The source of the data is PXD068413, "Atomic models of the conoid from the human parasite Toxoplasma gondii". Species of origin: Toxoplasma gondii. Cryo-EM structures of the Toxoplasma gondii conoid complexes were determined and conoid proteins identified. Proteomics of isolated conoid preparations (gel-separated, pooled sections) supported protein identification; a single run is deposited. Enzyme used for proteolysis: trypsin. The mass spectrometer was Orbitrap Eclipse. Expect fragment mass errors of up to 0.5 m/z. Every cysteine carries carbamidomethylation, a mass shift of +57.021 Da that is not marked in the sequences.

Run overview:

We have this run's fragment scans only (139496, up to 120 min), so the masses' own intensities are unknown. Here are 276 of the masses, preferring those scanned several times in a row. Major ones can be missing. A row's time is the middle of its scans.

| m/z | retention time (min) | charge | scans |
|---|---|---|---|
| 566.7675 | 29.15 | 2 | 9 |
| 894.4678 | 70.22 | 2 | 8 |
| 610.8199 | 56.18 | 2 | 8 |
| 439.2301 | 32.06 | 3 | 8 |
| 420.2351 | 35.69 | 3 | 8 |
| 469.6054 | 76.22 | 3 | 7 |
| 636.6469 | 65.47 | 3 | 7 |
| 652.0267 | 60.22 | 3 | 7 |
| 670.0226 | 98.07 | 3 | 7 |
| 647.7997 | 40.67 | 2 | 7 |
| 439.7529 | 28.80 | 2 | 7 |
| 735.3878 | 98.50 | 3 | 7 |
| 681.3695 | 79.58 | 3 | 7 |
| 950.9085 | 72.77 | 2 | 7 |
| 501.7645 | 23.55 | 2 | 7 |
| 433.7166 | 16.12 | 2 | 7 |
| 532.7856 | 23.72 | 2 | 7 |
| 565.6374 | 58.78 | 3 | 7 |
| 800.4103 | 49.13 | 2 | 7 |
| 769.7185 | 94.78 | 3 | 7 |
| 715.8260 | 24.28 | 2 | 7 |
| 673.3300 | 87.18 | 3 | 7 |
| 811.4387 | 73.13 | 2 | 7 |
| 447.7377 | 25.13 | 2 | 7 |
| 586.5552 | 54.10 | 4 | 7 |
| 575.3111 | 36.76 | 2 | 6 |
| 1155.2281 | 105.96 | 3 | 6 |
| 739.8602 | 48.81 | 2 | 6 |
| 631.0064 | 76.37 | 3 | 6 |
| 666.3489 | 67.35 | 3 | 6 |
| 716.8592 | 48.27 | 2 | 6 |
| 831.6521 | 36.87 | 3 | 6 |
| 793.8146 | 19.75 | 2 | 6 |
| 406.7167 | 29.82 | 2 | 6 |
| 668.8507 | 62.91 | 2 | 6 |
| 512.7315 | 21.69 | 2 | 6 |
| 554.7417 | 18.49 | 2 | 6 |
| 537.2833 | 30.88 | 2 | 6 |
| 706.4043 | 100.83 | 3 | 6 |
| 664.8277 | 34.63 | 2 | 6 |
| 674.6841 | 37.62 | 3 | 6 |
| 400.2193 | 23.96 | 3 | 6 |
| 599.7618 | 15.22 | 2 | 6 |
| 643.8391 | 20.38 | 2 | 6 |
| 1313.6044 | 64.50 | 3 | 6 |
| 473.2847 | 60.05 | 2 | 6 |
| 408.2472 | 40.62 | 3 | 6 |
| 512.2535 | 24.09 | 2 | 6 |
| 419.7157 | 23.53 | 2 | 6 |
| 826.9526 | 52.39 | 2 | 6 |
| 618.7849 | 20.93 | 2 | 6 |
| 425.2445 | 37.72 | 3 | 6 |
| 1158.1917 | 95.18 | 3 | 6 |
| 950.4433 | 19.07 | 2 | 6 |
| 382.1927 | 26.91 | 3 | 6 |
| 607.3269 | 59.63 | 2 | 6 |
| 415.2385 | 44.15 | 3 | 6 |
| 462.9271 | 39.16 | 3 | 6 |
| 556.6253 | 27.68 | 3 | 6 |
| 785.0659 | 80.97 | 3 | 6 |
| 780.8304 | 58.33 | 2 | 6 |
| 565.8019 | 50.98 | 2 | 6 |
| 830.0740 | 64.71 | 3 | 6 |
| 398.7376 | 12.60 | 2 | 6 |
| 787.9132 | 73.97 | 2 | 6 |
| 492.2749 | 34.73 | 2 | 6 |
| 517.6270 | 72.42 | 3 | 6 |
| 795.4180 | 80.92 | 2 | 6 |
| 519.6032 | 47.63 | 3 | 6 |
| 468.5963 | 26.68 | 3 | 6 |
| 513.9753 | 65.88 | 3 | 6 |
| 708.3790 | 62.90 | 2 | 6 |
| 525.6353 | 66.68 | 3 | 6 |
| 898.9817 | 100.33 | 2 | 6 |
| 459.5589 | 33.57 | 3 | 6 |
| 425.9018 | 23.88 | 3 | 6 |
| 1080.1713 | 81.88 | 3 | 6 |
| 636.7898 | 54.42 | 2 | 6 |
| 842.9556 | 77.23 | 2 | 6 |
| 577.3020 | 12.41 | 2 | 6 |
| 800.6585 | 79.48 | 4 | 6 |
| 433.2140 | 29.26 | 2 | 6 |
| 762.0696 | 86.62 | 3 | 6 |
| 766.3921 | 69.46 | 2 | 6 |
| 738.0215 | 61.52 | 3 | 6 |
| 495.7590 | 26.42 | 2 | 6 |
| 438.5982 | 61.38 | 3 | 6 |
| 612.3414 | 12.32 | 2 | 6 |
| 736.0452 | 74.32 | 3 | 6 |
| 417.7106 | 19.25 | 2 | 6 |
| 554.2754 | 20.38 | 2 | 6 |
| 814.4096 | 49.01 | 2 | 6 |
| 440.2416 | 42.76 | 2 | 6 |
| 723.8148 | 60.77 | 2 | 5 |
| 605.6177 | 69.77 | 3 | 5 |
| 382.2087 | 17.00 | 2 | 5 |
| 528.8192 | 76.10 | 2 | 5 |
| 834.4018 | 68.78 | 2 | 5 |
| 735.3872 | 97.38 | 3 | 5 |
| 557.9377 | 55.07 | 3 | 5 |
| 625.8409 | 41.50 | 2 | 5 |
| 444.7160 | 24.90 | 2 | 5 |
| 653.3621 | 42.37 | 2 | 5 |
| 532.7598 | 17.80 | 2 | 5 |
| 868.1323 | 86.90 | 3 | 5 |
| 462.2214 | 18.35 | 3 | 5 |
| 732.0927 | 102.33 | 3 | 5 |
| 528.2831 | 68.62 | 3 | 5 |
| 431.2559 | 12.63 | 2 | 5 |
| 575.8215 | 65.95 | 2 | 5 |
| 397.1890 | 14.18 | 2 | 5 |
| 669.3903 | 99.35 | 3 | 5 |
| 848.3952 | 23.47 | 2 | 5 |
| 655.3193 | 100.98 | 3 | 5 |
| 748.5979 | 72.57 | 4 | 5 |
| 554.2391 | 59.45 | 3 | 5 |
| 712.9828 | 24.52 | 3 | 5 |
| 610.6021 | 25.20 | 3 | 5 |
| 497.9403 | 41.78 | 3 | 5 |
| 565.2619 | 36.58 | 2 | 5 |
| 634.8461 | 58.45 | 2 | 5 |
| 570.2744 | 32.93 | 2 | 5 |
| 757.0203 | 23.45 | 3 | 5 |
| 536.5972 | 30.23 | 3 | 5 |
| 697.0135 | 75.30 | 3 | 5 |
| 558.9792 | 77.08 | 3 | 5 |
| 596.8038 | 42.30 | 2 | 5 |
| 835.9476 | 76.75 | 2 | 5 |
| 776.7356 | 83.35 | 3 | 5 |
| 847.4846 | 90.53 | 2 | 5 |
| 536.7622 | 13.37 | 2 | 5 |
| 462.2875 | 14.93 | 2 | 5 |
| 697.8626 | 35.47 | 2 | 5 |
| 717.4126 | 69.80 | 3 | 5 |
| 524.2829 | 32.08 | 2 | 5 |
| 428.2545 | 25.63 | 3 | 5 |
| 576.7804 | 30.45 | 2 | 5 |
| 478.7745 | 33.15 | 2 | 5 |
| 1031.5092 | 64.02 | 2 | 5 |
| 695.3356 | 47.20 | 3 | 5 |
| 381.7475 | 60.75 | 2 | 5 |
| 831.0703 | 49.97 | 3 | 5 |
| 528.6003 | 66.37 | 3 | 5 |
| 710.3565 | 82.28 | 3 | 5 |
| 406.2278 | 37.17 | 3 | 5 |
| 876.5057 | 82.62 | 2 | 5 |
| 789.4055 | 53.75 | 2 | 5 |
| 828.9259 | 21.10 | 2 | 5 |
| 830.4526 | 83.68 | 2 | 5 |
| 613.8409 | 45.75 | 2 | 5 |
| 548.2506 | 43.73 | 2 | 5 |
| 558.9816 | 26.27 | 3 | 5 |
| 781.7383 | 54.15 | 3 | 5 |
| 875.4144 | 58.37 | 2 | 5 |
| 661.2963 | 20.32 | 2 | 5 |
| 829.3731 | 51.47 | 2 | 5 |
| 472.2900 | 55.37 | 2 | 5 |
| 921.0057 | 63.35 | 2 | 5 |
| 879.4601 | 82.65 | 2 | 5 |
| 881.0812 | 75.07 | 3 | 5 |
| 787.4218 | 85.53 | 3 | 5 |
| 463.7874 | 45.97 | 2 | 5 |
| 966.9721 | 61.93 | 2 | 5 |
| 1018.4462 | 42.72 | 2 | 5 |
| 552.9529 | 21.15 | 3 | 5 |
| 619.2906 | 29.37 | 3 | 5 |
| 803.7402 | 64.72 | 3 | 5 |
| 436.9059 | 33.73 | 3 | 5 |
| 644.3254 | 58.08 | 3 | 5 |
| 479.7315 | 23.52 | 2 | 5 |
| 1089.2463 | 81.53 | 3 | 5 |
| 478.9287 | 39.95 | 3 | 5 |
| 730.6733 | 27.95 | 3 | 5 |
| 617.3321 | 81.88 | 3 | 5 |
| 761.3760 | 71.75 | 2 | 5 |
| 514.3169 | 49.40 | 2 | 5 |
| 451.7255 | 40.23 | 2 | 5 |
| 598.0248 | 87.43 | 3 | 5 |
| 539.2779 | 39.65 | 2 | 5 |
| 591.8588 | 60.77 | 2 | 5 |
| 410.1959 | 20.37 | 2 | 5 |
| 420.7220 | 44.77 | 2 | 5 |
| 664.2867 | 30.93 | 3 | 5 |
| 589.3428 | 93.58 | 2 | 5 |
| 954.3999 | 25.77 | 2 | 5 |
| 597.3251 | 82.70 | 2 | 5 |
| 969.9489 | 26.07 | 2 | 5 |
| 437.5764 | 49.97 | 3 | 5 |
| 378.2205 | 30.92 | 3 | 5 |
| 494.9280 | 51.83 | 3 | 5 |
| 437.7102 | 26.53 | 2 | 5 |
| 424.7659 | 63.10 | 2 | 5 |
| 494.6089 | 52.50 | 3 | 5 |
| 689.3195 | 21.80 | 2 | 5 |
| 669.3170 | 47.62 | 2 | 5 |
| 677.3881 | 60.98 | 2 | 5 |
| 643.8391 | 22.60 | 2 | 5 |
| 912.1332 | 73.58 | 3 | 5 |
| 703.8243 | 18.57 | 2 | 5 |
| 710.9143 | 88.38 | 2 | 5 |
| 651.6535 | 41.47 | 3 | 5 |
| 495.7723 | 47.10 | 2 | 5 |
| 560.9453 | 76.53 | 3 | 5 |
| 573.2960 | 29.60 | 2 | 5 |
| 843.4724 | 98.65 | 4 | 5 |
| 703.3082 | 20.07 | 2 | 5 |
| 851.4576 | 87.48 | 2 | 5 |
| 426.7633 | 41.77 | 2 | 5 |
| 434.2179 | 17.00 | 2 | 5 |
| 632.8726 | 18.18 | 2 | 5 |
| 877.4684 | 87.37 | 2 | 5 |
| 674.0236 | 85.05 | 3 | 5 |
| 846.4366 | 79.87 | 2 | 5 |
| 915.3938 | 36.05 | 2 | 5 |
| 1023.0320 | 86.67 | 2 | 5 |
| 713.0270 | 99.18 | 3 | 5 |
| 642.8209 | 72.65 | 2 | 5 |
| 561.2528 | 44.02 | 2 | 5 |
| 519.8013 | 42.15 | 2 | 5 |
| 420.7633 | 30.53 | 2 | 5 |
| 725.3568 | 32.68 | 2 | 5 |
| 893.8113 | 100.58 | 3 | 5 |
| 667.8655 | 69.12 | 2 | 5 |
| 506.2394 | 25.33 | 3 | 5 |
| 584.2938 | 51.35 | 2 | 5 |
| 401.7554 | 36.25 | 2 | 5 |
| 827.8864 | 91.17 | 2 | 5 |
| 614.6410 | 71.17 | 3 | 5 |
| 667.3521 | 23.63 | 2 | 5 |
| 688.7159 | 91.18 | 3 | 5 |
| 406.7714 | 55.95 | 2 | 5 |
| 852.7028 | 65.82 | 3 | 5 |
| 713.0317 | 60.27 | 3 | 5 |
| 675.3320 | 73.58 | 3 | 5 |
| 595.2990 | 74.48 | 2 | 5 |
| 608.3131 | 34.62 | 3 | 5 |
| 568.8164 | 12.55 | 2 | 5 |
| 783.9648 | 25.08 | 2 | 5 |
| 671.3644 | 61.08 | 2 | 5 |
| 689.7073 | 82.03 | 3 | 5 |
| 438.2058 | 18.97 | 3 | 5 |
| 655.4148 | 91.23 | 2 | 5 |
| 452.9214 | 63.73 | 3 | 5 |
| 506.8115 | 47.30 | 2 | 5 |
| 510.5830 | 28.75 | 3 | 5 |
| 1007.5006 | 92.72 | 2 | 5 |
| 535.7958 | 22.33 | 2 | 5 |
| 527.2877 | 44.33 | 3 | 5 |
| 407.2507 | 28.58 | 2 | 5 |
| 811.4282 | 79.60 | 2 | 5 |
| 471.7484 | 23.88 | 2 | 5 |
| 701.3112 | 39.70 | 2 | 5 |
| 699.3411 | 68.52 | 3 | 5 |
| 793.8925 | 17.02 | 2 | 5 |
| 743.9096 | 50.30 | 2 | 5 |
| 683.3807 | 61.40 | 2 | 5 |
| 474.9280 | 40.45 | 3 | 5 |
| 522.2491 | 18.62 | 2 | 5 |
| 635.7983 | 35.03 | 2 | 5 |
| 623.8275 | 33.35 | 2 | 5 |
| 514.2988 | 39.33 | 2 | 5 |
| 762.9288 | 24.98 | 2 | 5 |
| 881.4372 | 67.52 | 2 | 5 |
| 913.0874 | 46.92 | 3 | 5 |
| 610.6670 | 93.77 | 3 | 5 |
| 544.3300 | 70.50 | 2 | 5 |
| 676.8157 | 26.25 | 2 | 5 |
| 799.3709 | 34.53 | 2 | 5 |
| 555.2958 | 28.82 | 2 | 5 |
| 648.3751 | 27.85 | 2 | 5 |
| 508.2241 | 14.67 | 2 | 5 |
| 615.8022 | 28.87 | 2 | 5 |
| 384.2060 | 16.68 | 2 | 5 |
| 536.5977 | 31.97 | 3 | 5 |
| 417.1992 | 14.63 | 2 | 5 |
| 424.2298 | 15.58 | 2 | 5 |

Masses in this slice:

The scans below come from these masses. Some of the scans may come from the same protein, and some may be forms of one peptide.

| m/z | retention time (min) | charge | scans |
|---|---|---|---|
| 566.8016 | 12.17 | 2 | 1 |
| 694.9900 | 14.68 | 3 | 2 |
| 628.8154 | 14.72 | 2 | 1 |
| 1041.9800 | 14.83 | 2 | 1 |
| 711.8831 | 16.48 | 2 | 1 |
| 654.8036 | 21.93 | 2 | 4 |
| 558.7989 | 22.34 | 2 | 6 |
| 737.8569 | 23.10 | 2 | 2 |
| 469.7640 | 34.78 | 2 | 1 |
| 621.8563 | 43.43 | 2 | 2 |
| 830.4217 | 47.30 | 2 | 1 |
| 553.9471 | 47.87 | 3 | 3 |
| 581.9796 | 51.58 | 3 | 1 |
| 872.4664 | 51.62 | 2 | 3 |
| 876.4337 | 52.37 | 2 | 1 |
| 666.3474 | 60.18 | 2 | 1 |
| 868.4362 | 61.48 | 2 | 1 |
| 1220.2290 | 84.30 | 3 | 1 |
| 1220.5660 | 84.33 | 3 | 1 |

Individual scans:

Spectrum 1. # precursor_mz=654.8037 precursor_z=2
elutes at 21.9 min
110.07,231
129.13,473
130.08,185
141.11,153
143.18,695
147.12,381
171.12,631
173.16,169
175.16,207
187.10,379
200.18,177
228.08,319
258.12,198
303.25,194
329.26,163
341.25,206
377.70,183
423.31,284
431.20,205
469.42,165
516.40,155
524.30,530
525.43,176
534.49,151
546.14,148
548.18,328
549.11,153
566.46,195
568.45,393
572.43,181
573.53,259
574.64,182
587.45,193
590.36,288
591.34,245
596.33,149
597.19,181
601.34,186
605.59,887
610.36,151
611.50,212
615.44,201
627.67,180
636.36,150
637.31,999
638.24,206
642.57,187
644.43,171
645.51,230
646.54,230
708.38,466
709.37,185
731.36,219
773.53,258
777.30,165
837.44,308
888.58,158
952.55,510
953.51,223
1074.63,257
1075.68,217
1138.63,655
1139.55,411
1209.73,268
Call: VAGEDEALTM(+15.99)EK (prob. 99%)
Source protein: Uncharacterized protein (TGRH88_043540, A0A7J6JZU3)
Ion assignments: 129.13 = y1-H2O; 143.18 = a2; 147.12 = y1; 171.12 = b2; 200.18 = a3; 228.08 = b3; 329.26 = a4; 423.31 = y3; 524.30 = y4; 525.43 = y4 isotope; 601.34 = b6; 605.59 = y11 2+; 637.31 = y5; 638.24 = y5 isotope; 708.38 = y6; 709.37 = y6 isotope; 837.44 = y7; 952.55 = y8; 953.51 = y8 isotope; 1138.63 = y10; 1139.55 = y10 isotope

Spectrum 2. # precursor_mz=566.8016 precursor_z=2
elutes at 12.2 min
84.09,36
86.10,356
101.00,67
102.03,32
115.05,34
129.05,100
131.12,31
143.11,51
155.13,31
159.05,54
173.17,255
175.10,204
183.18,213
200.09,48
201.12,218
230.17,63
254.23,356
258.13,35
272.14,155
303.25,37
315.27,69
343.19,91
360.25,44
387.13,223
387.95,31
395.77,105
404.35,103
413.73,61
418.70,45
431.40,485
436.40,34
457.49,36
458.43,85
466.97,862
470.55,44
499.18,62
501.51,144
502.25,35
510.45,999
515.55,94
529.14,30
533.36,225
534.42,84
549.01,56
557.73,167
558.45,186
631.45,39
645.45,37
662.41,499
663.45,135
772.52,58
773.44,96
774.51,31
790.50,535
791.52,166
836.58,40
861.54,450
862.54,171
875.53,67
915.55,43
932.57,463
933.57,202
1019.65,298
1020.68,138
Call: LSAAQEETKR (prob. 99%)
Source protein: Uncharacterized protein (TGRH88_043540, A0A7J6JZU3)
Ion assignments: 173.17 = a2; 175.10 = y1; 183.18 = b2-H2O; 201.12 = b2; 254.23 = b3-H2O; 272.14 = b3; 303.25 = y2; 315.27 = a4; 343.19 = b4; 395.77 = y6 2+; 404.35 = y3; 431.40 = y7 2+; 466.97 = y8 2+; 501.51 = y9-H2O 2+; 510.45 = y9 2+; 533.36 = y4; 534.42 = y4 isotope; 557.73 = prec-H2O 2+; 645.45 = y5-NH3; 662.41 = y5; 663.45 = y5 isotope; 772.52 = y6-H2O; 773.44 = y6-NH3; 774.51 = y6-NH3 isotope; 790.50 = y6; 791.52 = y6 isotope; 861.54 = y7; 862.54 = y7 isotope; 915.55 = y8-NH3; 932.57 = y8; 933.57 = y8 isotope; 1019.65 = y9; 1020.68 = y9 isotope

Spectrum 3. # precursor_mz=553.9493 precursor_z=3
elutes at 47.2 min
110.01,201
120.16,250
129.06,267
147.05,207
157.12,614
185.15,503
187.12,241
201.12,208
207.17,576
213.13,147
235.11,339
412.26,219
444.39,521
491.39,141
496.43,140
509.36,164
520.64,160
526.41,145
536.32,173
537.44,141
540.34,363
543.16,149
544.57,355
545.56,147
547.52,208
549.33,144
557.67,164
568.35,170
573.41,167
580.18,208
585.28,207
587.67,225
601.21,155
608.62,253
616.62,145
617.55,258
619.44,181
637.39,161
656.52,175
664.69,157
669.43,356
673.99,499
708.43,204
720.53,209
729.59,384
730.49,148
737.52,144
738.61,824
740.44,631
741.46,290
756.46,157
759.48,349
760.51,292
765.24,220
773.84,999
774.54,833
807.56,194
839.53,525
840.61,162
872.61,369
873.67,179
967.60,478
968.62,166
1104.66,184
Call: IAELEHQVAEYTTR (prob. 99%)
Source protein: Uncharacterized protein (TGRH88_043540, A0A7J6JZU3)
Ion assignments: 110.01 = imm. H; 157.12 = a2 or y1-H2O; 185.15 = b2; 496.43 = b9 2+; 540.34 = y4; 617.55 = y10 2+; 669.43 = y5; 673.99 = y11 2+; 738.61 = y12 2+; 740.44 = y6; 741.46 = y6 isotope; 773.84 = y13 2+; 839.53 = y7; 840.61 = y7 isotope; 967.60 = y8; 968.62 = y8 isotope; 1104.66 = y9

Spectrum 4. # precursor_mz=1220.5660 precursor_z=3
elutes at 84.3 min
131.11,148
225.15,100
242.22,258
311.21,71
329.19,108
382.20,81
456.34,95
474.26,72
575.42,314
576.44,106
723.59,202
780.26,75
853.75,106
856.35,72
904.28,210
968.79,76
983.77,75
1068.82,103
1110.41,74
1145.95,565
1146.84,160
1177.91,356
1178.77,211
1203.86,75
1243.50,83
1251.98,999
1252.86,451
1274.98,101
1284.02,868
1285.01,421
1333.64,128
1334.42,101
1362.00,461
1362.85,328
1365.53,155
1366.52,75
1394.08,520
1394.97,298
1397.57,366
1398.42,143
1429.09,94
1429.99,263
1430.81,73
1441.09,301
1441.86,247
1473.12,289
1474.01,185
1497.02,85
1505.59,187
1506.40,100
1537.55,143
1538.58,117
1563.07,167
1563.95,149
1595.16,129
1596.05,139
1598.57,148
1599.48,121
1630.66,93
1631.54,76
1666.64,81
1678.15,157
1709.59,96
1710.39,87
Call: LQSAADESAGYPDAM(+15.99)SLETFIGQ(+0.98)QEGGGAADRFPR (prob. 50%) / LQSAADESAGYPDAM(+15.99)SLETFIGQQ(+0.98)EGGGAADRFPR (prob. 40%)
Source protein: Uncharacterized protein (TGME49_232780, S8F2L4)
Ion assignments, assuming the first: 225.15 = b2-NH3; 242.22 = b2; 311.21 = b3-H2O; 329.19 = b3; 382.20 = b4-H2O; 575.42 = y4; 576.44 = y4 isotope; 856.35 = b9-NH3; 904.28 = y17 2+; 1068.82 = y20 2+; 1177.91 = y22 2+; 1243.50 = y12-NH3; 1284.02 = y24 2+; 1365.53 = y25 2+; 1394.08 = y26 2+; 1429.99 = y27 2+; 1441.09 = b29-H2O 2+; 1473.12 = y28 2+; 1505.59 = b15-H2O; 1506.40 = b15-H2O isotope; 1537.55 = y29 2+; 1595.16 = y30 2+; 1630.66 = y31 2+; 1666.64 = y32 2+; 1709.59 = y33 2+

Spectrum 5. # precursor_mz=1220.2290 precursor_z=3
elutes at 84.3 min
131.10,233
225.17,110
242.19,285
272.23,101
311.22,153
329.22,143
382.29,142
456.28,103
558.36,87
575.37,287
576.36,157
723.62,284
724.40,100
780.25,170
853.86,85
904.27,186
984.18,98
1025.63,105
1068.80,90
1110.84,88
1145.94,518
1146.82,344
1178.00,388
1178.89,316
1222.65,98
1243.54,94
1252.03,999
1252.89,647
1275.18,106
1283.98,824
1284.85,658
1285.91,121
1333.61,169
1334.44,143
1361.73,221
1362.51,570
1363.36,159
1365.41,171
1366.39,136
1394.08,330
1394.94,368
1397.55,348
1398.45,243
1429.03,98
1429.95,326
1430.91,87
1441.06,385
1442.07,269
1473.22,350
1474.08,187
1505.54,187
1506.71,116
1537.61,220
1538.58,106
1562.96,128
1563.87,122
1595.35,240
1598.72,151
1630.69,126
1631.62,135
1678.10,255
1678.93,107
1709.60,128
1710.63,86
Call: LQSAADESAGYPDAM(+15.99)SLETFIGQQEGGGAADRFPR (prob. 90%)
Source protein: Uncharacterized protein (TGME49_232780, S8F2L4)
Ion assignments: 225.17 = b2-NH3; 242.19 = b2; 272.23 = y2; 311.22 = b3-H2O; 329.22 = b3; 382.29 = b4-H2O; 558.36 = y4-NH3 or a6; 575.37 = y4; 723.62 = y14 2+; 904.27 = y17 2+; 1068.80 = y20 2+; 1110.84 = y32 3+; 1178.00 = y22 2+; 1243.54 = y12-NH3; 1283.98 = y24 2+; 1365.41 = y25 2+; 1394.08 = y26 2+; 1429.03 = y27 2+; 1505.54 = b15-H2O; 1506.71 = b15-H2O isotope; 1537.61 = y29 2+; 1630.69 = y31 2+; 1709.60 = y33 2+

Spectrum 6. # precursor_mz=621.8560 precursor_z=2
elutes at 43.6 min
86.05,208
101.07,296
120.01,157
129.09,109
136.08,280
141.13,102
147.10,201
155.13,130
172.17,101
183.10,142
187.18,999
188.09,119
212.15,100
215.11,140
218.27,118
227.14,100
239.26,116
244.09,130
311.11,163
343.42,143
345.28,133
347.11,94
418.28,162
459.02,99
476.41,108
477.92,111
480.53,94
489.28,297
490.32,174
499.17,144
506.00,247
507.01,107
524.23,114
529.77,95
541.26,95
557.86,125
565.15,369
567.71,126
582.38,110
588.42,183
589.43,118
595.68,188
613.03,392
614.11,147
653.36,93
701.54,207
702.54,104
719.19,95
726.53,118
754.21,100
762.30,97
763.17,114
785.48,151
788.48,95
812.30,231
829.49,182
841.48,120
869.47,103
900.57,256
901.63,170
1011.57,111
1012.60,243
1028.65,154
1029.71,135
Call: TLQAQLVAAEAK (prob. 99%)
Source protein: Uncharacterized protein (TGRH88_043540, A0A7J6JZU3)
Ion assignments: 86.05 = imm. L/I; 147.10 = y1; 187.18 = a2; 215.11 = b2; 218.27 = y2; 347.11 = y3; 418.28 = y4; 489.28 = y5; 524.23 = b5-H2O; 588.42 = y6; 613.03 = prec-H2O 2+; 701.54 = y7; 702.54 = y7 isotope; 726.53 = a7; 829.49 = y8; 900.57 = y9; 901.63 = y9 isotope; 1011.57 = y10-NH3; 1028.65 = y10

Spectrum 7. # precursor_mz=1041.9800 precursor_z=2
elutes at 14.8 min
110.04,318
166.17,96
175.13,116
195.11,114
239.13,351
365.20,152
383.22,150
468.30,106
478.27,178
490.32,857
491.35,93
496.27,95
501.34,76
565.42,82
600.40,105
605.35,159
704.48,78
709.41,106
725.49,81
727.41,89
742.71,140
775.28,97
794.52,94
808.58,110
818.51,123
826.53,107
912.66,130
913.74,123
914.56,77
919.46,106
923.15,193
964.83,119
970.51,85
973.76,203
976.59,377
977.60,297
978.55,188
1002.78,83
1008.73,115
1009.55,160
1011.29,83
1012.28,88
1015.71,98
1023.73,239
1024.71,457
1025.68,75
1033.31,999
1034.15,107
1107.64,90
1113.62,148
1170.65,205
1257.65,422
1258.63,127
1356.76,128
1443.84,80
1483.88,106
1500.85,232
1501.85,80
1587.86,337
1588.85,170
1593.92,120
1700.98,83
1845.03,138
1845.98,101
Call: HTGSISGSVSGHGTNVDSNNR (prob. 99%)
Source protein: Uncharacterized protein (TGME49_232780, S8F2L4)
Ion assignments: 175.13 = y1; 239.13 = b2; 365.20 = b4-H2O; 383.22 = b4; 468.30 = a5; 478.27 = b5-H2O; 490.32 = y4; 491.35 = y4 isotope; 496.27 = b5; 565.42 = b6-H2O; 605.35 = y5; 704.48 = y6; 709.41 = b8-H2O; 727.41 = b8; 794.52 = y16 2+; 808.58 = b9-H2O; 818.51 = y7; 826.53 = b9; 919.46 = y8; 923.15 = y19 2+; 970.51 = b11; 973.76 = y20 2+; 976.59 = y9; 977.60 = y9 isotope; 1033.31 = prec-H2O 2+; 1107.64 = b12; 1113.62 = y10; 1170.65 = y11; 1257.65 = y12; 1258.63 = y12 isotope; 1356.76 = y13; 1443.84 = y14; 1500.85 = y15; 1501.85 = y15 isotope; 1587.86 = y16; 1588.85 = y16 isotope; 1593.92 = b17; 1700.98 = y17; 1845.03 = y19; 1845.98 = y19 isotope

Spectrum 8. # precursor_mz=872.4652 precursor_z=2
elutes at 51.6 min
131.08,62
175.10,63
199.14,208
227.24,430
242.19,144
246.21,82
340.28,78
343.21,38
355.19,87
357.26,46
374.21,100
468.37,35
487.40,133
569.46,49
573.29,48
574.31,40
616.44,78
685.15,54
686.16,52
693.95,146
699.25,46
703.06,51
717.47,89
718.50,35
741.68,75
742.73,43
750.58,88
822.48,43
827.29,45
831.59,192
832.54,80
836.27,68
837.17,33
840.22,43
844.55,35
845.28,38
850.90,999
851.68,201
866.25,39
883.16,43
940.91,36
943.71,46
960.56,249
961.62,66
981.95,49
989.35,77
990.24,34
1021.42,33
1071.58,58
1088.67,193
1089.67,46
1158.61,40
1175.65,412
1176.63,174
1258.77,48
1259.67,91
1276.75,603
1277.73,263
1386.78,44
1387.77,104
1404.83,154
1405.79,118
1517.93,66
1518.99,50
Call: LLLQTSQENTELQAR (prob. 99%)
Source protein: Uncharacterized protein (TGRH88_043540, A0A7J6JZU3)
Ion assignments: 175.10 = y1; 199.14 = a2; 227.24 = b2; 246.21 = y2; 340.28 = b3; 357.26 = y3-NH3; 374.21 = y3; 468.37 = b4; 487.40 = y4; 569.46 = b5; 616.44 = y5; 693.95 = y12-H2O 2+; 703.06 = y12 2+; 717.47 = y6; 718.50 = y6 isotope; 750.58 = y13-H2O 2+; 831.59 = y7; 832.54 = y7 isotope; 960.56 = y8; 961.62 = y8 isotope; 1071.58 = y9-NH3; 1088.67 = y9; 1089.67 = y9 isotope; 1158.61 = y10-NH3; 1175.65 = y10; 1176.63 = y10 isotope; 1258.77 = y11-H2O; 1259.67 = y11-NH3; 1276.75 = y11; 1277.73 = y11 isotope; 1386.78 = y12-H2O; 1387.77 = y12-NH3; 1404.83 = y12; 1405.79 = y12 isotope; 1517.93 = y13; 1518.99 = y13 isotope

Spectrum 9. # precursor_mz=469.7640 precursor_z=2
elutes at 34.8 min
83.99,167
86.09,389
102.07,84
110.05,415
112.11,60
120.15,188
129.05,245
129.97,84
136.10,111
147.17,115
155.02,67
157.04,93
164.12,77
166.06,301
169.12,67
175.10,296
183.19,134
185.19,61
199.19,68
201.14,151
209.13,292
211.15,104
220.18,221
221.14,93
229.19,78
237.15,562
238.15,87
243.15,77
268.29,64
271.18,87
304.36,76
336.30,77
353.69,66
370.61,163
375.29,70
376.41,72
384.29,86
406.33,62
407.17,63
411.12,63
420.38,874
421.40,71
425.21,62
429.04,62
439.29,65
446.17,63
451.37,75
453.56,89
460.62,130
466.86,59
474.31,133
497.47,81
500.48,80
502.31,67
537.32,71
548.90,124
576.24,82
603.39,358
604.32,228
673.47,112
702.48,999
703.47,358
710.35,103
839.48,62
Call: VHVEWLR (prob. 85%) / another sequence or form (prob. 15%)
Source protein: Uncharacterized protein (TGME49_232780, S8F2L4)
Ion assignments: 86.09 = imm. L/I; 110.05 = imm. H; 157.04 = y1-H2O; 175.10 = y1; 209.13 = a2; 220.18 = b2-NH3; 237.15 = b2; 271.18 = y2-NH3; 336.30 = b3; 420.38 = y6 2+; 460.62 = prec-H2O 2+; 474.31 = y3; 603.39 = y4; 702.48 = y5; 703.47 = y5 isotope; 839.48 = y6

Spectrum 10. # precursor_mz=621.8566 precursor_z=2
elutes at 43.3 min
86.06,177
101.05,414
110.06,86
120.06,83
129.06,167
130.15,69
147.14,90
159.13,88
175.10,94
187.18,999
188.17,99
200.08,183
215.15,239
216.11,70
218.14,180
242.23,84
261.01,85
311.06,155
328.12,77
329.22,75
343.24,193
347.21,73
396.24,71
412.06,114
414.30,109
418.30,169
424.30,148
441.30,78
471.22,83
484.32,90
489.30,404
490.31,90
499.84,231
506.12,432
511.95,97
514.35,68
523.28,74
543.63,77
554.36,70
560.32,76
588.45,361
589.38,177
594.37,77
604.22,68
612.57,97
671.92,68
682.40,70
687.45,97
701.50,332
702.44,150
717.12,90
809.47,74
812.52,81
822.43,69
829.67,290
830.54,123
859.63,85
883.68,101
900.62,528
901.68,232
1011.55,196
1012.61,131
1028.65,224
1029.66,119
Same precursor as scan 6 and at about the same time. Shared peaks include that scan's y3, y4, y5, y6, y7, y8, y9 and y10.
Call: TLQAQLVAAEAK (prob. 99%)
Source protein: Uncharacterized protein (TGRH88_043540, A0A7J6JZU3)
Ion assignments: 86.06 = imm. L/I; 147.14 = y1; 187.18 = a2; 215.15 = b2; 218.14 = y2; 343.24 = b3; 347.21 = y3; 396.24 = b4-H2O; 414.30 = b4; 418.30 = y4; 489.30 = y5; 490.31 = y5 isotope; 514.35 = a5; 588.45 = y6; 589.38 = y6 isotope; 701.50 = y7; 702.44 = y7 isotope; 812.52 = y8-NH3; 829.67 = y8; 830.54 = y8 isotope; 900.62 = y9; 901.68 = y9 isotope; 1028.65 = y10; 1029.66 = y10 isotope

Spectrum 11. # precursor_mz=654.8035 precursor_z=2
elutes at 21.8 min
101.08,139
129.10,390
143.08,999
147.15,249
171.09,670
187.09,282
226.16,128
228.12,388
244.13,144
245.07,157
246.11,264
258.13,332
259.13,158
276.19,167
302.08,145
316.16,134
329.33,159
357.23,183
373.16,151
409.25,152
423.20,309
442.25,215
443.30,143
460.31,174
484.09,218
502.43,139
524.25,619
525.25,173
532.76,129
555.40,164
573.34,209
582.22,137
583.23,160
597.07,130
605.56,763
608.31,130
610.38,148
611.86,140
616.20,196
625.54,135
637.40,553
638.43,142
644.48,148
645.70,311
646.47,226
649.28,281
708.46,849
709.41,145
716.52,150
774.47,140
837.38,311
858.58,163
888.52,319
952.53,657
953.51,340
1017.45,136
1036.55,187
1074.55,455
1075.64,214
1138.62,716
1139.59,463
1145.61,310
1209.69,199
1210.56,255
Same precursor as scan 1 and at about the same time. Shared peaks include that scan's y3, y4, y5, y6, y7, y8, y10 and y11 2+.
Call: VAGEDEALTM(+15.99)EK (prob. 99%)
Source protein: Uncharacterized protein (TGRH88_043540, A0A7J6JZU3)
Ion assignments: 129.10 = y1-H2O; 143.08 = a2; 147.15 = y1; 171.09 = b2; 228.12 = b3; 258.13 = y2-H2O; 276.19 = y2; 357.23 = b4; 423.20 = y3; 524.25 = y4; 525.25 = y4 isotope; 583.23 = b6-H2O; 605.56 = y11 2+; 637.40 = y5; 638.43 = y5 isotope; 645.70 = prec-H2O 2+; 708.46 = y6; 709.41 = y6 isotope; 837.38 = y7; 952.53 = y8; 953.51 = y8 isotope; 1138.62 = y10; 1139.59 = y10 isotope; 1209.69 = y11

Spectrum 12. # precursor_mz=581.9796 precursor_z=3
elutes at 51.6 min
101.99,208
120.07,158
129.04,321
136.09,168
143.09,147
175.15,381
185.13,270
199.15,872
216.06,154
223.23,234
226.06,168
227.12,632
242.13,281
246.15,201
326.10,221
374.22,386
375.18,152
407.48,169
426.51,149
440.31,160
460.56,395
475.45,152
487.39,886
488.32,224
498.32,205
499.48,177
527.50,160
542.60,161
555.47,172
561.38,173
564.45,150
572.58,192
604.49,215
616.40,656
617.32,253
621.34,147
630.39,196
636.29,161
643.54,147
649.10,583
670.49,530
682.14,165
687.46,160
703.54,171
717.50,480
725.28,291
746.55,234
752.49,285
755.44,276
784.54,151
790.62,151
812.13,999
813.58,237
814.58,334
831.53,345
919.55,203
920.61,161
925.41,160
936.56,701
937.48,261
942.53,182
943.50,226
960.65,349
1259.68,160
Same neutral mass as scan 8, in a different charge state and at about the same time. Recurring here: scan 8's y1, y2, y3, y4, y5, y6, y7 and y8.
Call: LLLQTSQENTELQAR (prob. 99%)
Source protein: Uncharacterized protein (TGRH88_043540, A0A7J6JZU3)
Ion assignments: 175.15 = y1; 199.15 = a2; 227.12 = b2; 246.15 = y2; 374.22 = y3; 407.48 = y7-H2O 2+; 487.39 = y4; 488.32 = y4 isotope; 616.40 = y5; 617.32 = y5 isotope; 717.50 = y6; 784.54 = b7; 831.53 = y7; 942.53 = y8-H2O; 943.50 = y8-NH3; 960.65 = y8; 1259.68 = y11-NH3

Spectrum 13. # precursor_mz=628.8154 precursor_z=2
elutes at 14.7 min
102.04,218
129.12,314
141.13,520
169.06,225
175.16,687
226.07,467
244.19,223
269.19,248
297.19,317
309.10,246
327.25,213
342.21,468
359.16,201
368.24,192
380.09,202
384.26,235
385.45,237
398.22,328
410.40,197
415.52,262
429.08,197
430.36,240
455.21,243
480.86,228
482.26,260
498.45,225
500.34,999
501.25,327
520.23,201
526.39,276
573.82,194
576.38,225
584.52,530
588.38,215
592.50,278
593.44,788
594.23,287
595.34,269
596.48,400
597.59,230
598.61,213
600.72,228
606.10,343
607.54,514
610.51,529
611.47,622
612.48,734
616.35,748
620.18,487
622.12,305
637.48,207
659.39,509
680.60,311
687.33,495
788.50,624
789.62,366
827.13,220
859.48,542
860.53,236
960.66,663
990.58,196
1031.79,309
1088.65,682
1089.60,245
Call: APGATATAGEASPR (prob. 99%)
Source protein: Uncharacterized protein (TGME49_232780, S8F2L4)
Ion assignments: 141.13 = a2; 169.06 = b2; 175.16 = y1; 226.07 = b3; 269.19 = a4; 297.19 = b4; 359.16 = y3; 398.22 = b5; 430.36 = y4 or y9 2+; 480.86 = y10 2+; 593.44 = y13 2+; 616.35 = y6; 620.18 = prec-H2O 2+; 687.33 = y7; 788.50 = y8; 789.62 = y8 isotope; 859.48 = y9; 860.53 = y9 isotope; 960.66 = y10; 1088.65 = y12; 1089.60 = y12 isotope

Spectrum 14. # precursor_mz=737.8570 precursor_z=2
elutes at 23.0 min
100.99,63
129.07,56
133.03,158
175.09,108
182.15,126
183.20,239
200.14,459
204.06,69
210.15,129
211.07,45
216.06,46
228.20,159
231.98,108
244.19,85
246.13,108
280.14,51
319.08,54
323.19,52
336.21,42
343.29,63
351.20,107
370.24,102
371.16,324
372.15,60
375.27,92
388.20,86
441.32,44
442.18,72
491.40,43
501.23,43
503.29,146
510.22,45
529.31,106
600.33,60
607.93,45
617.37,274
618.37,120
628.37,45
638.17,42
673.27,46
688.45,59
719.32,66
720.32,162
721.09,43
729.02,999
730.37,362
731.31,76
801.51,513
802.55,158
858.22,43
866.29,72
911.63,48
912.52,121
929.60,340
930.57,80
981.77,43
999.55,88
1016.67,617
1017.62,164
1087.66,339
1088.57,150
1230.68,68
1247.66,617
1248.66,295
Call: QVCASQALNQEAR (prob. 99%)
Source protein: Uncharacterized protein (TGRH88_043540, A0A7J6JZU3)
Ion assignments: 100.99 = a1; 175.09 = y1; 200.14 = a2; 210.15 = b2-H2O; 228.20 = b2; 246.13 = y2; 370.24 = b3-H2O; 371.16 = b3-NH3; 372.15 = b3-NH3 isotope; 375.27 = y3; 388.20 = b3; 441.32 = b4-H2O; 442.18 = b4-NH3; 503.29 = y4; 529.31 = b5-NH3; 600.33 = y5-NH3; 617.37 = y5; 618.37 = y5 isotope; 729.02 = prec-H2O 2+; 730.37 = y6; 731.31 = y6 isotope; 801.51 = y7; 802.55 = y7 isotope; 911.63 = y8-H2O; 912.52 = y8-NH3; 929.60 = y8; 930.57 = y8 isotope; 999.55 = y9-NH3; 1016.67 = y9; 1017.62 = y9 isotope; 1087.66 = y10; 1088.57 = y10 isotope; 1230.68 = y11-NH3; 1247.66 = y11; 1248.66 = y11 isotope

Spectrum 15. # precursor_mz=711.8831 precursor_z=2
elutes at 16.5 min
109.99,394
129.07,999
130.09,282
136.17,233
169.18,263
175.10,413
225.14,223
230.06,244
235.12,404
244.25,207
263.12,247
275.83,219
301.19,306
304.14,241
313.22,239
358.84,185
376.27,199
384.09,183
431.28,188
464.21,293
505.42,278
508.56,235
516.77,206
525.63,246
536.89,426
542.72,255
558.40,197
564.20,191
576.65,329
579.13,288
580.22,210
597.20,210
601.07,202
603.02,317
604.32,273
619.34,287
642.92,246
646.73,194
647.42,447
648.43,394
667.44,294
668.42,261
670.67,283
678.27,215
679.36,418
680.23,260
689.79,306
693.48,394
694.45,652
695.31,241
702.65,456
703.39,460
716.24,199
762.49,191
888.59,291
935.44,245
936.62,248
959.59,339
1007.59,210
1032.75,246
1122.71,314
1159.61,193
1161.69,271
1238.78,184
Call: GKDYAAQLAETKK (prob. 99%)
Source protein: Uncharacterized protein (TGRH88_043540, A0A7J6JZU3)
Ion assignments: 129.07 = y1-H2O; 136.17 = imm. Y; 169.18 = b2-NH3; 301.19 = b3; 376.27 = y3; 464.21 = b4; 505.42 = y4; 558.40 = y5-H2O; 619.34 = y11 2+; 702.65 = prec-H2O 2+; 888.59 = y8; 959.59 = y9; 1122.71 = y10

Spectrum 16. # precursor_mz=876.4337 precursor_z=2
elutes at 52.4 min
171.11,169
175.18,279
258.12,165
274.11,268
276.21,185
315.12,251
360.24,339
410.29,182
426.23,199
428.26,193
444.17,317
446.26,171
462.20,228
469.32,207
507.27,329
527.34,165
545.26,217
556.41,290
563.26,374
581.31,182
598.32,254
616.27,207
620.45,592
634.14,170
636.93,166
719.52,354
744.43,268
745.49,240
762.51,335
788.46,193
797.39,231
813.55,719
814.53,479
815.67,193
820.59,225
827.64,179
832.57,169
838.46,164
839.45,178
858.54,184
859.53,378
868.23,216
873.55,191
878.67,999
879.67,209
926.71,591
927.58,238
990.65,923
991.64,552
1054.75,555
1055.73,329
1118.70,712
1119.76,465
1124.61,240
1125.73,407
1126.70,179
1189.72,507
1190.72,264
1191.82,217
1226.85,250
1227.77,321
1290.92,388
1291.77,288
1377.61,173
Call: STSGETAQLGTVLM(+15.99)ANR (prob. 99%)
Source protein: Uncharacterized protein (TGME49_232780, S8F2L4)
Ion assignments: 171.11 = b2-H2O; 175.18 = y1; 258.12 = b3-H2O; 276.21 = b3; 360.24 = y3; 444.17 = b5-H2O; 462.20 = b5; 507.27 = y4; 545.26 = b6-H2O; 563.26 = b6; 616.27 = b7-H2O; 620.45 = y5; 719.52 = y6; 744.43 = b8-H2O; 762.51 = b8; 820.59 = y7; 858.54 = b9-NH3; 990.65 = y9; 991.64 = y9 isotope; 1118.70 = y10; 1119.76 = y10 isotope; 1189.72 = y11; 1190.72 = y11 isotope; 1227.77 = b13-H2O; 1290.92 = y12; 1291.77 = y12 isotope

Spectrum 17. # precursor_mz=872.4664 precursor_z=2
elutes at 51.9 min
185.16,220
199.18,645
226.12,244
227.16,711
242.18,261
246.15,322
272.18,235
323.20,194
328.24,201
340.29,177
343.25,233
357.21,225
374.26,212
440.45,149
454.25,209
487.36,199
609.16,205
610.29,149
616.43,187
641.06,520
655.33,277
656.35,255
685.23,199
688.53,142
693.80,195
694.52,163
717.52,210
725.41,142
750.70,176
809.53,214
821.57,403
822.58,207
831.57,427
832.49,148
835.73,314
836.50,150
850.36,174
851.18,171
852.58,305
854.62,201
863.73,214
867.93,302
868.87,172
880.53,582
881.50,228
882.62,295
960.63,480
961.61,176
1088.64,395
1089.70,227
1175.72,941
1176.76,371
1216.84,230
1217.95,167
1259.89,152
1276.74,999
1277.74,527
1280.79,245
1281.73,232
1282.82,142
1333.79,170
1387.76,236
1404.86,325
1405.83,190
Same neutral mass as scan 12, at another charge and at about the same time. Recurring here: scan 12's b2, y2, y3, y4, y5, y6, y7 and y8.
Call: LLLQTSQENTELQAR (prob. 99%)
Source protein: Uncharacterized protein (TGRH88_043540, A0A7J6JZU3)
Ion assignments: 199.18 = a2; 227.16 = b2; 246.15 = y2; 340.29 = b3; 357.21 = y3-NH3; 374.26 = y3; 440.45 = a4; 487.36 = y4; 616.43 = y5; 717.52 = y6; 831.57 = y7; 832.49 = y7 isotope; 863.73 = prec-H2O 2+; 960.63 = y8; 961.61 = y8 isotope; 1088.64 = y9; 1089.70 = y9 isotope; 1175.72 = y10; 1176.76 = y10 isotope; 1276.74 = y11; 1277.74 = y11 isotope; 1387.76 = y12-NH3; 1404.86 = y12; 1405.83 = y12 isotope

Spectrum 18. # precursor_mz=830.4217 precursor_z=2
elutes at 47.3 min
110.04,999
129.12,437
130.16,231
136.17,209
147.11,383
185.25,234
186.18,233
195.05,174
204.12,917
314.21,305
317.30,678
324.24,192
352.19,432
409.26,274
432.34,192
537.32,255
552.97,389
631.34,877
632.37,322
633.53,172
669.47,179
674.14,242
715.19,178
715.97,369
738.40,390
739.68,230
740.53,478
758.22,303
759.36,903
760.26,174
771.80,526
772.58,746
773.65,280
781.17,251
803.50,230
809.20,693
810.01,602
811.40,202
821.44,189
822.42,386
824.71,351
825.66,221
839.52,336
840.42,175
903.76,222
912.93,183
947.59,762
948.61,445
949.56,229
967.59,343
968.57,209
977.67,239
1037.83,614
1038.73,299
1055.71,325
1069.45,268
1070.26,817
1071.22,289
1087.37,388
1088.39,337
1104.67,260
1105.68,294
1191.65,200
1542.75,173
Same neutral mass as scan 3, in a different charge state and at about the same time. The peaks in common include that scan's b2, y5, y6, y7, y8, y9, y11 2+ and y12 2+.
Call: IAELEHQVAEYTTR (prob. 99%)
Source protein: Uncharacterized protein (TGRH88_043540, A0A7J6JZU3)
Ion assignments: 110.04 = imm. H; 136.17 = imm. Y; 185.25 = b2; 314.21 = b3; 409.26 = b4-H2O; 552.97 = y9 2+; 669.47 = y5; 674.14 = y11 2+; 738.40 = y12 2+; 740.53 = y6; 803.50 = b7-H2O; 839.52 = y7; 840.42 = y7 isotope; 967.59 = y8; 968.57 = y8 isotope; 1104.67 = y9

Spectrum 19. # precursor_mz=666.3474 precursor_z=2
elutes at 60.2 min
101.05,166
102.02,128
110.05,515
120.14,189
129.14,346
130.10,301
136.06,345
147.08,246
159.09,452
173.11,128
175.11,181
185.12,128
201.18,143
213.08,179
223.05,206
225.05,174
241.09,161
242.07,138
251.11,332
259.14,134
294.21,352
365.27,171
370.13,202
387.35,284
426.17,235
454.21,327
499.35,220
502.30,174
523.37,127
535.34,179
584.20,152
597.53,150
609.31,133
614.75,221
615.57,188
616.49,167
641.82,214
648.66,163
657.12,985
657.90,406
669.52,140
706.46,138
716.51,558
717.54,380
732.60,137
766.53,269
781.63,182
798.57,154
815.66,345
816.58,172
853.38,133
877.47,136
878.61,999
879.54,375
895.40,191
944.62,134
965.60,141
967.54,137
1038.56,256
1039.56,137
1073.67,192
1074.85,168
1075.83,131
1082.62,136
Call: QEEEVTLDLVR isolated at M+1 (prob. 95%)
Source protein: Uncharacterized protein (TGRH88_043540, A0A7J6JZU3)
Ion assignments: 101.05 = a1; 175.11 = y1; 241.09 = b2-NH3; 370.13 = b3-NH3; 387.35 = y3 or b3; 499.35 = b4-NH3; 502.30 = y4; 597.53 = y5-H2O or b5-H2O; 657.12 = prec-H2O 2+; 716.51 = y6; 798.57 = y7-NH3; 815.66 = y7; 816.58 = y7 isotope; 944.62 = y8 or b8; 1073.67 = y9

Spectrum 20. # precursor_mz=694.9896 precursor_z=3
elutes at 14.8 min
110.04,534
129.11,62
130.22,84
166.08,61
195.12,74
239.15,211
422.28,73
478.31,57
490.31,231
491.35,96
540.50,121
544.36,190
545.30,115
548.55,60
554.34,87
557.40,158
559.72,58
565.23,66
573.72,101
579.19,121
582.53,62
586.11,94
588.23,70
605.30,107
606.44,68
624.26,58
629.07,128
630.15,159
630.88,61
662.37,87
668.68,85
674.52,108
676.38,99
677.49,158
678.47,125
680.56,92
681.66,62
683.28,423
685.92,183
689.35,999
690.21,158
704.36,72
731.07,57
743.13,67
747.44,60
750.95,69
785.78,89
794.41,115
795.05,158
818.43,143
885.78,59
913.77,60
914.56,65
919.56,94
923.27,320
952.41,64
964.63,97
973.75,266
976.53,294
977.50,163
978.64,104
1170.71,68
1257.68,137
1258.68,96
The same neutral mass as scan 7, at another charge and at about the same time. The peaks in common include that scan's y7, y8, y9, y11, y12, y16 2+, y19 2+ and y20 2+.
Call: HTGSISGSVSGHGTNVDSNNR (prob. 99%)
Source protein: Uncharacterized protein (TGME49_232780, S8F2L4)
Ion assignments: 110.04 = imm. H; 239.15 = b2; 478.31 = b5-H2O; 490.31 = y4; 491.35 = y4 isotope; 548.55 = y10-H2O 2+; 554.34 = b12 2+; 557.40 = y10 2+; 586.11 = y11 2+; 588.23 = y5-NH3; 605.30 = y5; 624.26 = b14-H2O 2+; 689.35 = prec-H2O 3+; 704.36 = y6; 731.07 = b16-H2O 2+; 750.95 = y15 2+; 794.41 = y16 2+; 818.43 = y7; 919.56 = y8; 923.27 = y19 2+; 952.41 = b11-H2O; 964.63 = y20-H2O 2+; 973.75 = y20 2+; 976.53 = y9; 977.50 = y9 isotope; 1170.71 = y11; 1257.68 = y12; 1258.68 = y12 isotope

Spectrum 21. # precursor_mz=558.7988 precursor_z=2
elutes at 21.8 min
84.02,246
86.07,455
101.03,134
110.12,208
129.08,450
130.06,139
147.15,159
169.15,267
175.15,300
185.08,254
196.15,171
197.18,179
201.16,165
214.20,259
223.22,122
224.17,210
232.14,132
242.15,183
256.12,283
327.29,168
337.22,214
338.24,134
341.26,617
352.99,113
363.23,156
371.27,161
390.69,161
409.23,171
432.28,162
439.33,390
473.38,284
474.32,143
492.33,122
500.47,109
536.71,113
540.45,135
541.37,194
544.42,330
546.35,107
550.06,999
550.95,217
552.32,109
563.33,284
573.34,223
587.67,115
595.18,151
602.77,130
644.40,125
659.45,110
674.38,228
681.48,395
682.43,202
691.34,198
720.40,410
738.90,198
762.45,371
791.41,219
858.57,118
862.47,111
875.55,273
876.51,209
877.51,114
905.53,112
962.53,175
Call: QLLAQAESEK (prob. 99%)
Source protein: Uncharacterized protein (TGRH88_043540, A0A7J6JZU3)
Ion assignments: 86.07 = imm. L/I; 101.03 = a1; 129.08 = y1-H2O; 147.15 = y1; 214.20 = a2; 224.17 = b2-H2O; 242.15 = b2; 327.29 = a3; 337.22 = b3-H2O; 363.23 = y3; 409.23 = b4-NH3; 492.33 = y4; 546.35 = y5-NH3; 550.06 = prec-H2O 2+; 563.33 = y5; 674.38 = y6-NH3; 691.34 = y6; 762.45 = y7; 875.55 = y8

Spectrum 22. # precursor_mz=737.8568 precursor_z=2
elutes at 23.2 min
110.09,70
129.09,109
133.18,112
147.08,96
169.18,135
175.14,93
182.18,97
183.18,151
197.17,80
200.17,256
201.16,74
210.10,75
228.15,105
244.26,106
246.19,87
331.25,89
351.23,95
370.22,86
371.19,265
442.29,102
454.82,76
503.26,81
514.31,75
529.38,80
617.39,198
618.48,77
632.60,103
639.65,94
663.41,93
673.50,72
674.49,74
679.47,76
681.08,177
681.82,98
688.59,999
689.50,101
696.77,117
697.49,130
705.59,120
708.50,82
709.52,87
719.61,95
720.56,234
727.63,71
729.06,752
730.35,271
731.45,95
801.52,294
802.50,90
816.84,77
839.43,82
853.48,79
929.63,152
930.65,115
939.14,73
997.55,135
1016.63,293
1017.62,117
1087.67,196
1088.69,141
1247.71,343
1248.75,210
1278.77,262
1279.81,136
Same precursor as scan 14 and at about the same time. Recurring here: that scan's y4, y5, y6, y7, y8, y9, y10 and y11.
Call: QVCASQALNQEAR (prob. 99%)
Source protein: Uncharacterized protein (TGRH88_043540, A0A7J6JZU3)
Ion assignments: 175.14 = y1; 200.17 = a2; 210.10 = b2-H2O; 228.15 = b2; 246.19 = y2; 370.22 = b3-H2O; 371.19 = b3-NH3; 442.29 = b4-NH3; 503.26 = y4; 529.38 = b5-NH3; 617.39 = y5; 618.48 = y5 isotope; 674.49 = b6; 729.06 = prec-H2O 2+; 730.35 = y6; 731.45 = y6 isotope; 801.52 = y7; 802.50 = y7 isotope; 929.63 = y8; 930.65 = y8 isotope; 1016.63 = y9; 1017.62 = y9 isotope; 1087.67 = y10; 1088.69 = y10 isotope; 1247.71 = y11; 1248.75 = y11 isotope

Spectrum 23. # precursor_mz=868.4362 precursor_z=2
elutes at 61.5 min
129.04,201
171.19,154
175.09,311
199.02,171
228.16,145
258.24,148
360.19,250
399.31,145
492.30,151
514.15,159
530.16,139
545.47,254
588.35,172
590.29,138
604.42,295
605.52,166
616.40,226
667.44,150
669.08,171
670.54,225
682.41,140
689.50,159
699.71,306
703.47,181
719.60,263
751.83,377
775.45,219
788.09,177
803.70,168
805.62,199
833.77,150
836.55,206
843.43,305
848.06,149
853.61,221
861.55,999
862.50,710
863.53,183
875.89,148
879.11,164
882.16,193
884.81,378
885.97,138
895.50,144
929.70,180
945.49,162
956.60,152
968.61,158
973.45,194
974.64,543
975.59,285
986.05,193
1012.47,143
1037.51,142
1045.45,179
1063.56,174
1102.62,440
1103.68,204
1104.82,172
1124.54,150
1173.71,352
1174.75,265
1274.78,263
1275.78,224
Against scan 16, this peptide measures about 16.00 Da lighter. Shared peaks include scan 16's y1 and y3. Moved by the same mass: that scan's y5 to 604.42, y6 to 703.47, y9 to 974.64, y10 to 1102.62, y11 to 1173.71.
Call: STSGETAQLGTVLMANR (prob. 99%)
Source protein: Uncharacterized protein (TGME49_232780, S8F2L4)
Ion assignments: 171.19 = b2-H2O; 175.09 = y1; 258.24 = b3-H2O; 360.19 = y3; 604.42 = y5; 616.40 = b7-H2O; 703.47 = y6; 861.55 = y8; 862.50 = y8 isotope; 956.60 = y9-H2O; 974.64 = y9; 975.59 = y9 isotope; 1102.62 = y10; 1103.68 = y10 isotope; 1173.71 = y11; 1174.75 = y11 isotope; 1274.78 = y12; 1275.78 = y12 isotope

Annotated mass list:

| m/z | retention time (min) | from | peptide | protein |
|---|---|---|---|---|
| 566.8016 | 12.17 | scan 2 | LSAAQEETKR | Uncharacterized protein (A0A7J6JZU3) |
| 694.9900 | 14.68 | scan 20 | HTGSISGSVSGHGTNVDSNNR | Uncharacterized protein (S8F2L4) |
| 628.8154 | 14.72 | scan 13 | APGATATAGEASPR | Uncharacterized protein (S8F2L4) |
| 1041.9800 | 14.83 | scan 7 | HTGSISGSVSGHGTNVDSNNR | Uncharacterized protein (S8F2L4) |
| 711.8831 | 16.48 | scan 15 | GKDYAAQLAETKK | Uncharacterized protein (A0A7J6JZU3) |
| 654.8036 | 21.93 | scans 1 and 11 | VAGEDEALTM(+15.99)EK | Uncharacterized protein (A0A7J6JZU3) |
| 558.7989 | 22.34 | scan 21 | QLLAQAESEK | Uncharacterized protein (A0A7J6JZU3) |
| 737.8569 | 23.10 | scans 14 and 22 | QVCASQALNQEAR | Uncharacterized protein (A0A7J6JZU3) |
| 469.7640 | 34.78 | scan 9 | VHVEWLR | Uncharacterized protein (S8F2L4) |
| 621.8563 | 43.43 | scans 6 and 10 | TLQAQLVAAEAK | Uncharacterized protein (A0A7J6JZU3) |
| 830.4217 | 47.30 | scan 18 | IAELEHQVAEYTTR | Uncharacterized protein (A0A7J6JZU3) |
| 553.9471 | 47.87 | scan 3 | IAELEHQVAEYTTR | Uncharacterized protein (A0A7J6JZU3) |
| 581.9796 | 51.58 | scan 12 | LLLQTSQENTELQAR | Uncharacterized protein (A0A7J6JZU3) |
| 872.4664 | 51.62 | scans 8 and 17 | LLLQTSQENTELQAR | Uncharacterized protein (A0A7J6JZU3) |
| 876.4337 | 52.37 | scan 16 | STSGETAQLGTVLM(+15.99)ANR | Uncharacterized protein (S8F2L4) |
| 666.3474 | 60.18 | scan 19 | QEEEVTLDLVR isolated at M+1 | Uncharacterized protein (A0A7J6JZU3) |
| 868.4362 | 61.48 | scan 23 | STSGETAQLGTVLMANR | Uncharacterized protein (S8F2L4) |
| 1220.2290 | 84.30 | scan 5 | LQSAADESAGYPDAM(+15.99)SLETFIGQQEGGGAADRFPR | Uncharacterized protein (S8F2L4) |
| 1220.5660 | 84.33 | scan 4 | LQSAADESAGYPDAM(+15.99)SLETFIGQ(+0.98)QEGGGAADRFPR (uncertain) | Uncharacterized protein (S8F2L4) |

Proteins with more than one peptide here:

- Scans 1, 2, 3, 6, 8, 10, 11, 12, 14, 15, 17, 18, 19, 21 and 22: 9 peptides of Uncharacterized protein (TGRH88_043540, A0A7J6JZU3). These scans cover residues 53-63, 85-97, 110-124, 155-179, 209-232, 265-276 and 331-340 of its 681 residues.
- Scans 4, 5, 7, 9, 13, 16, 20 and 23: 5 peptides of Uncharacterized protein (TGME49_232780, S8F2L4). These scans cover residues 482-488, 529-563, 572-592, 598-614 and 686-699 of its 713 residues.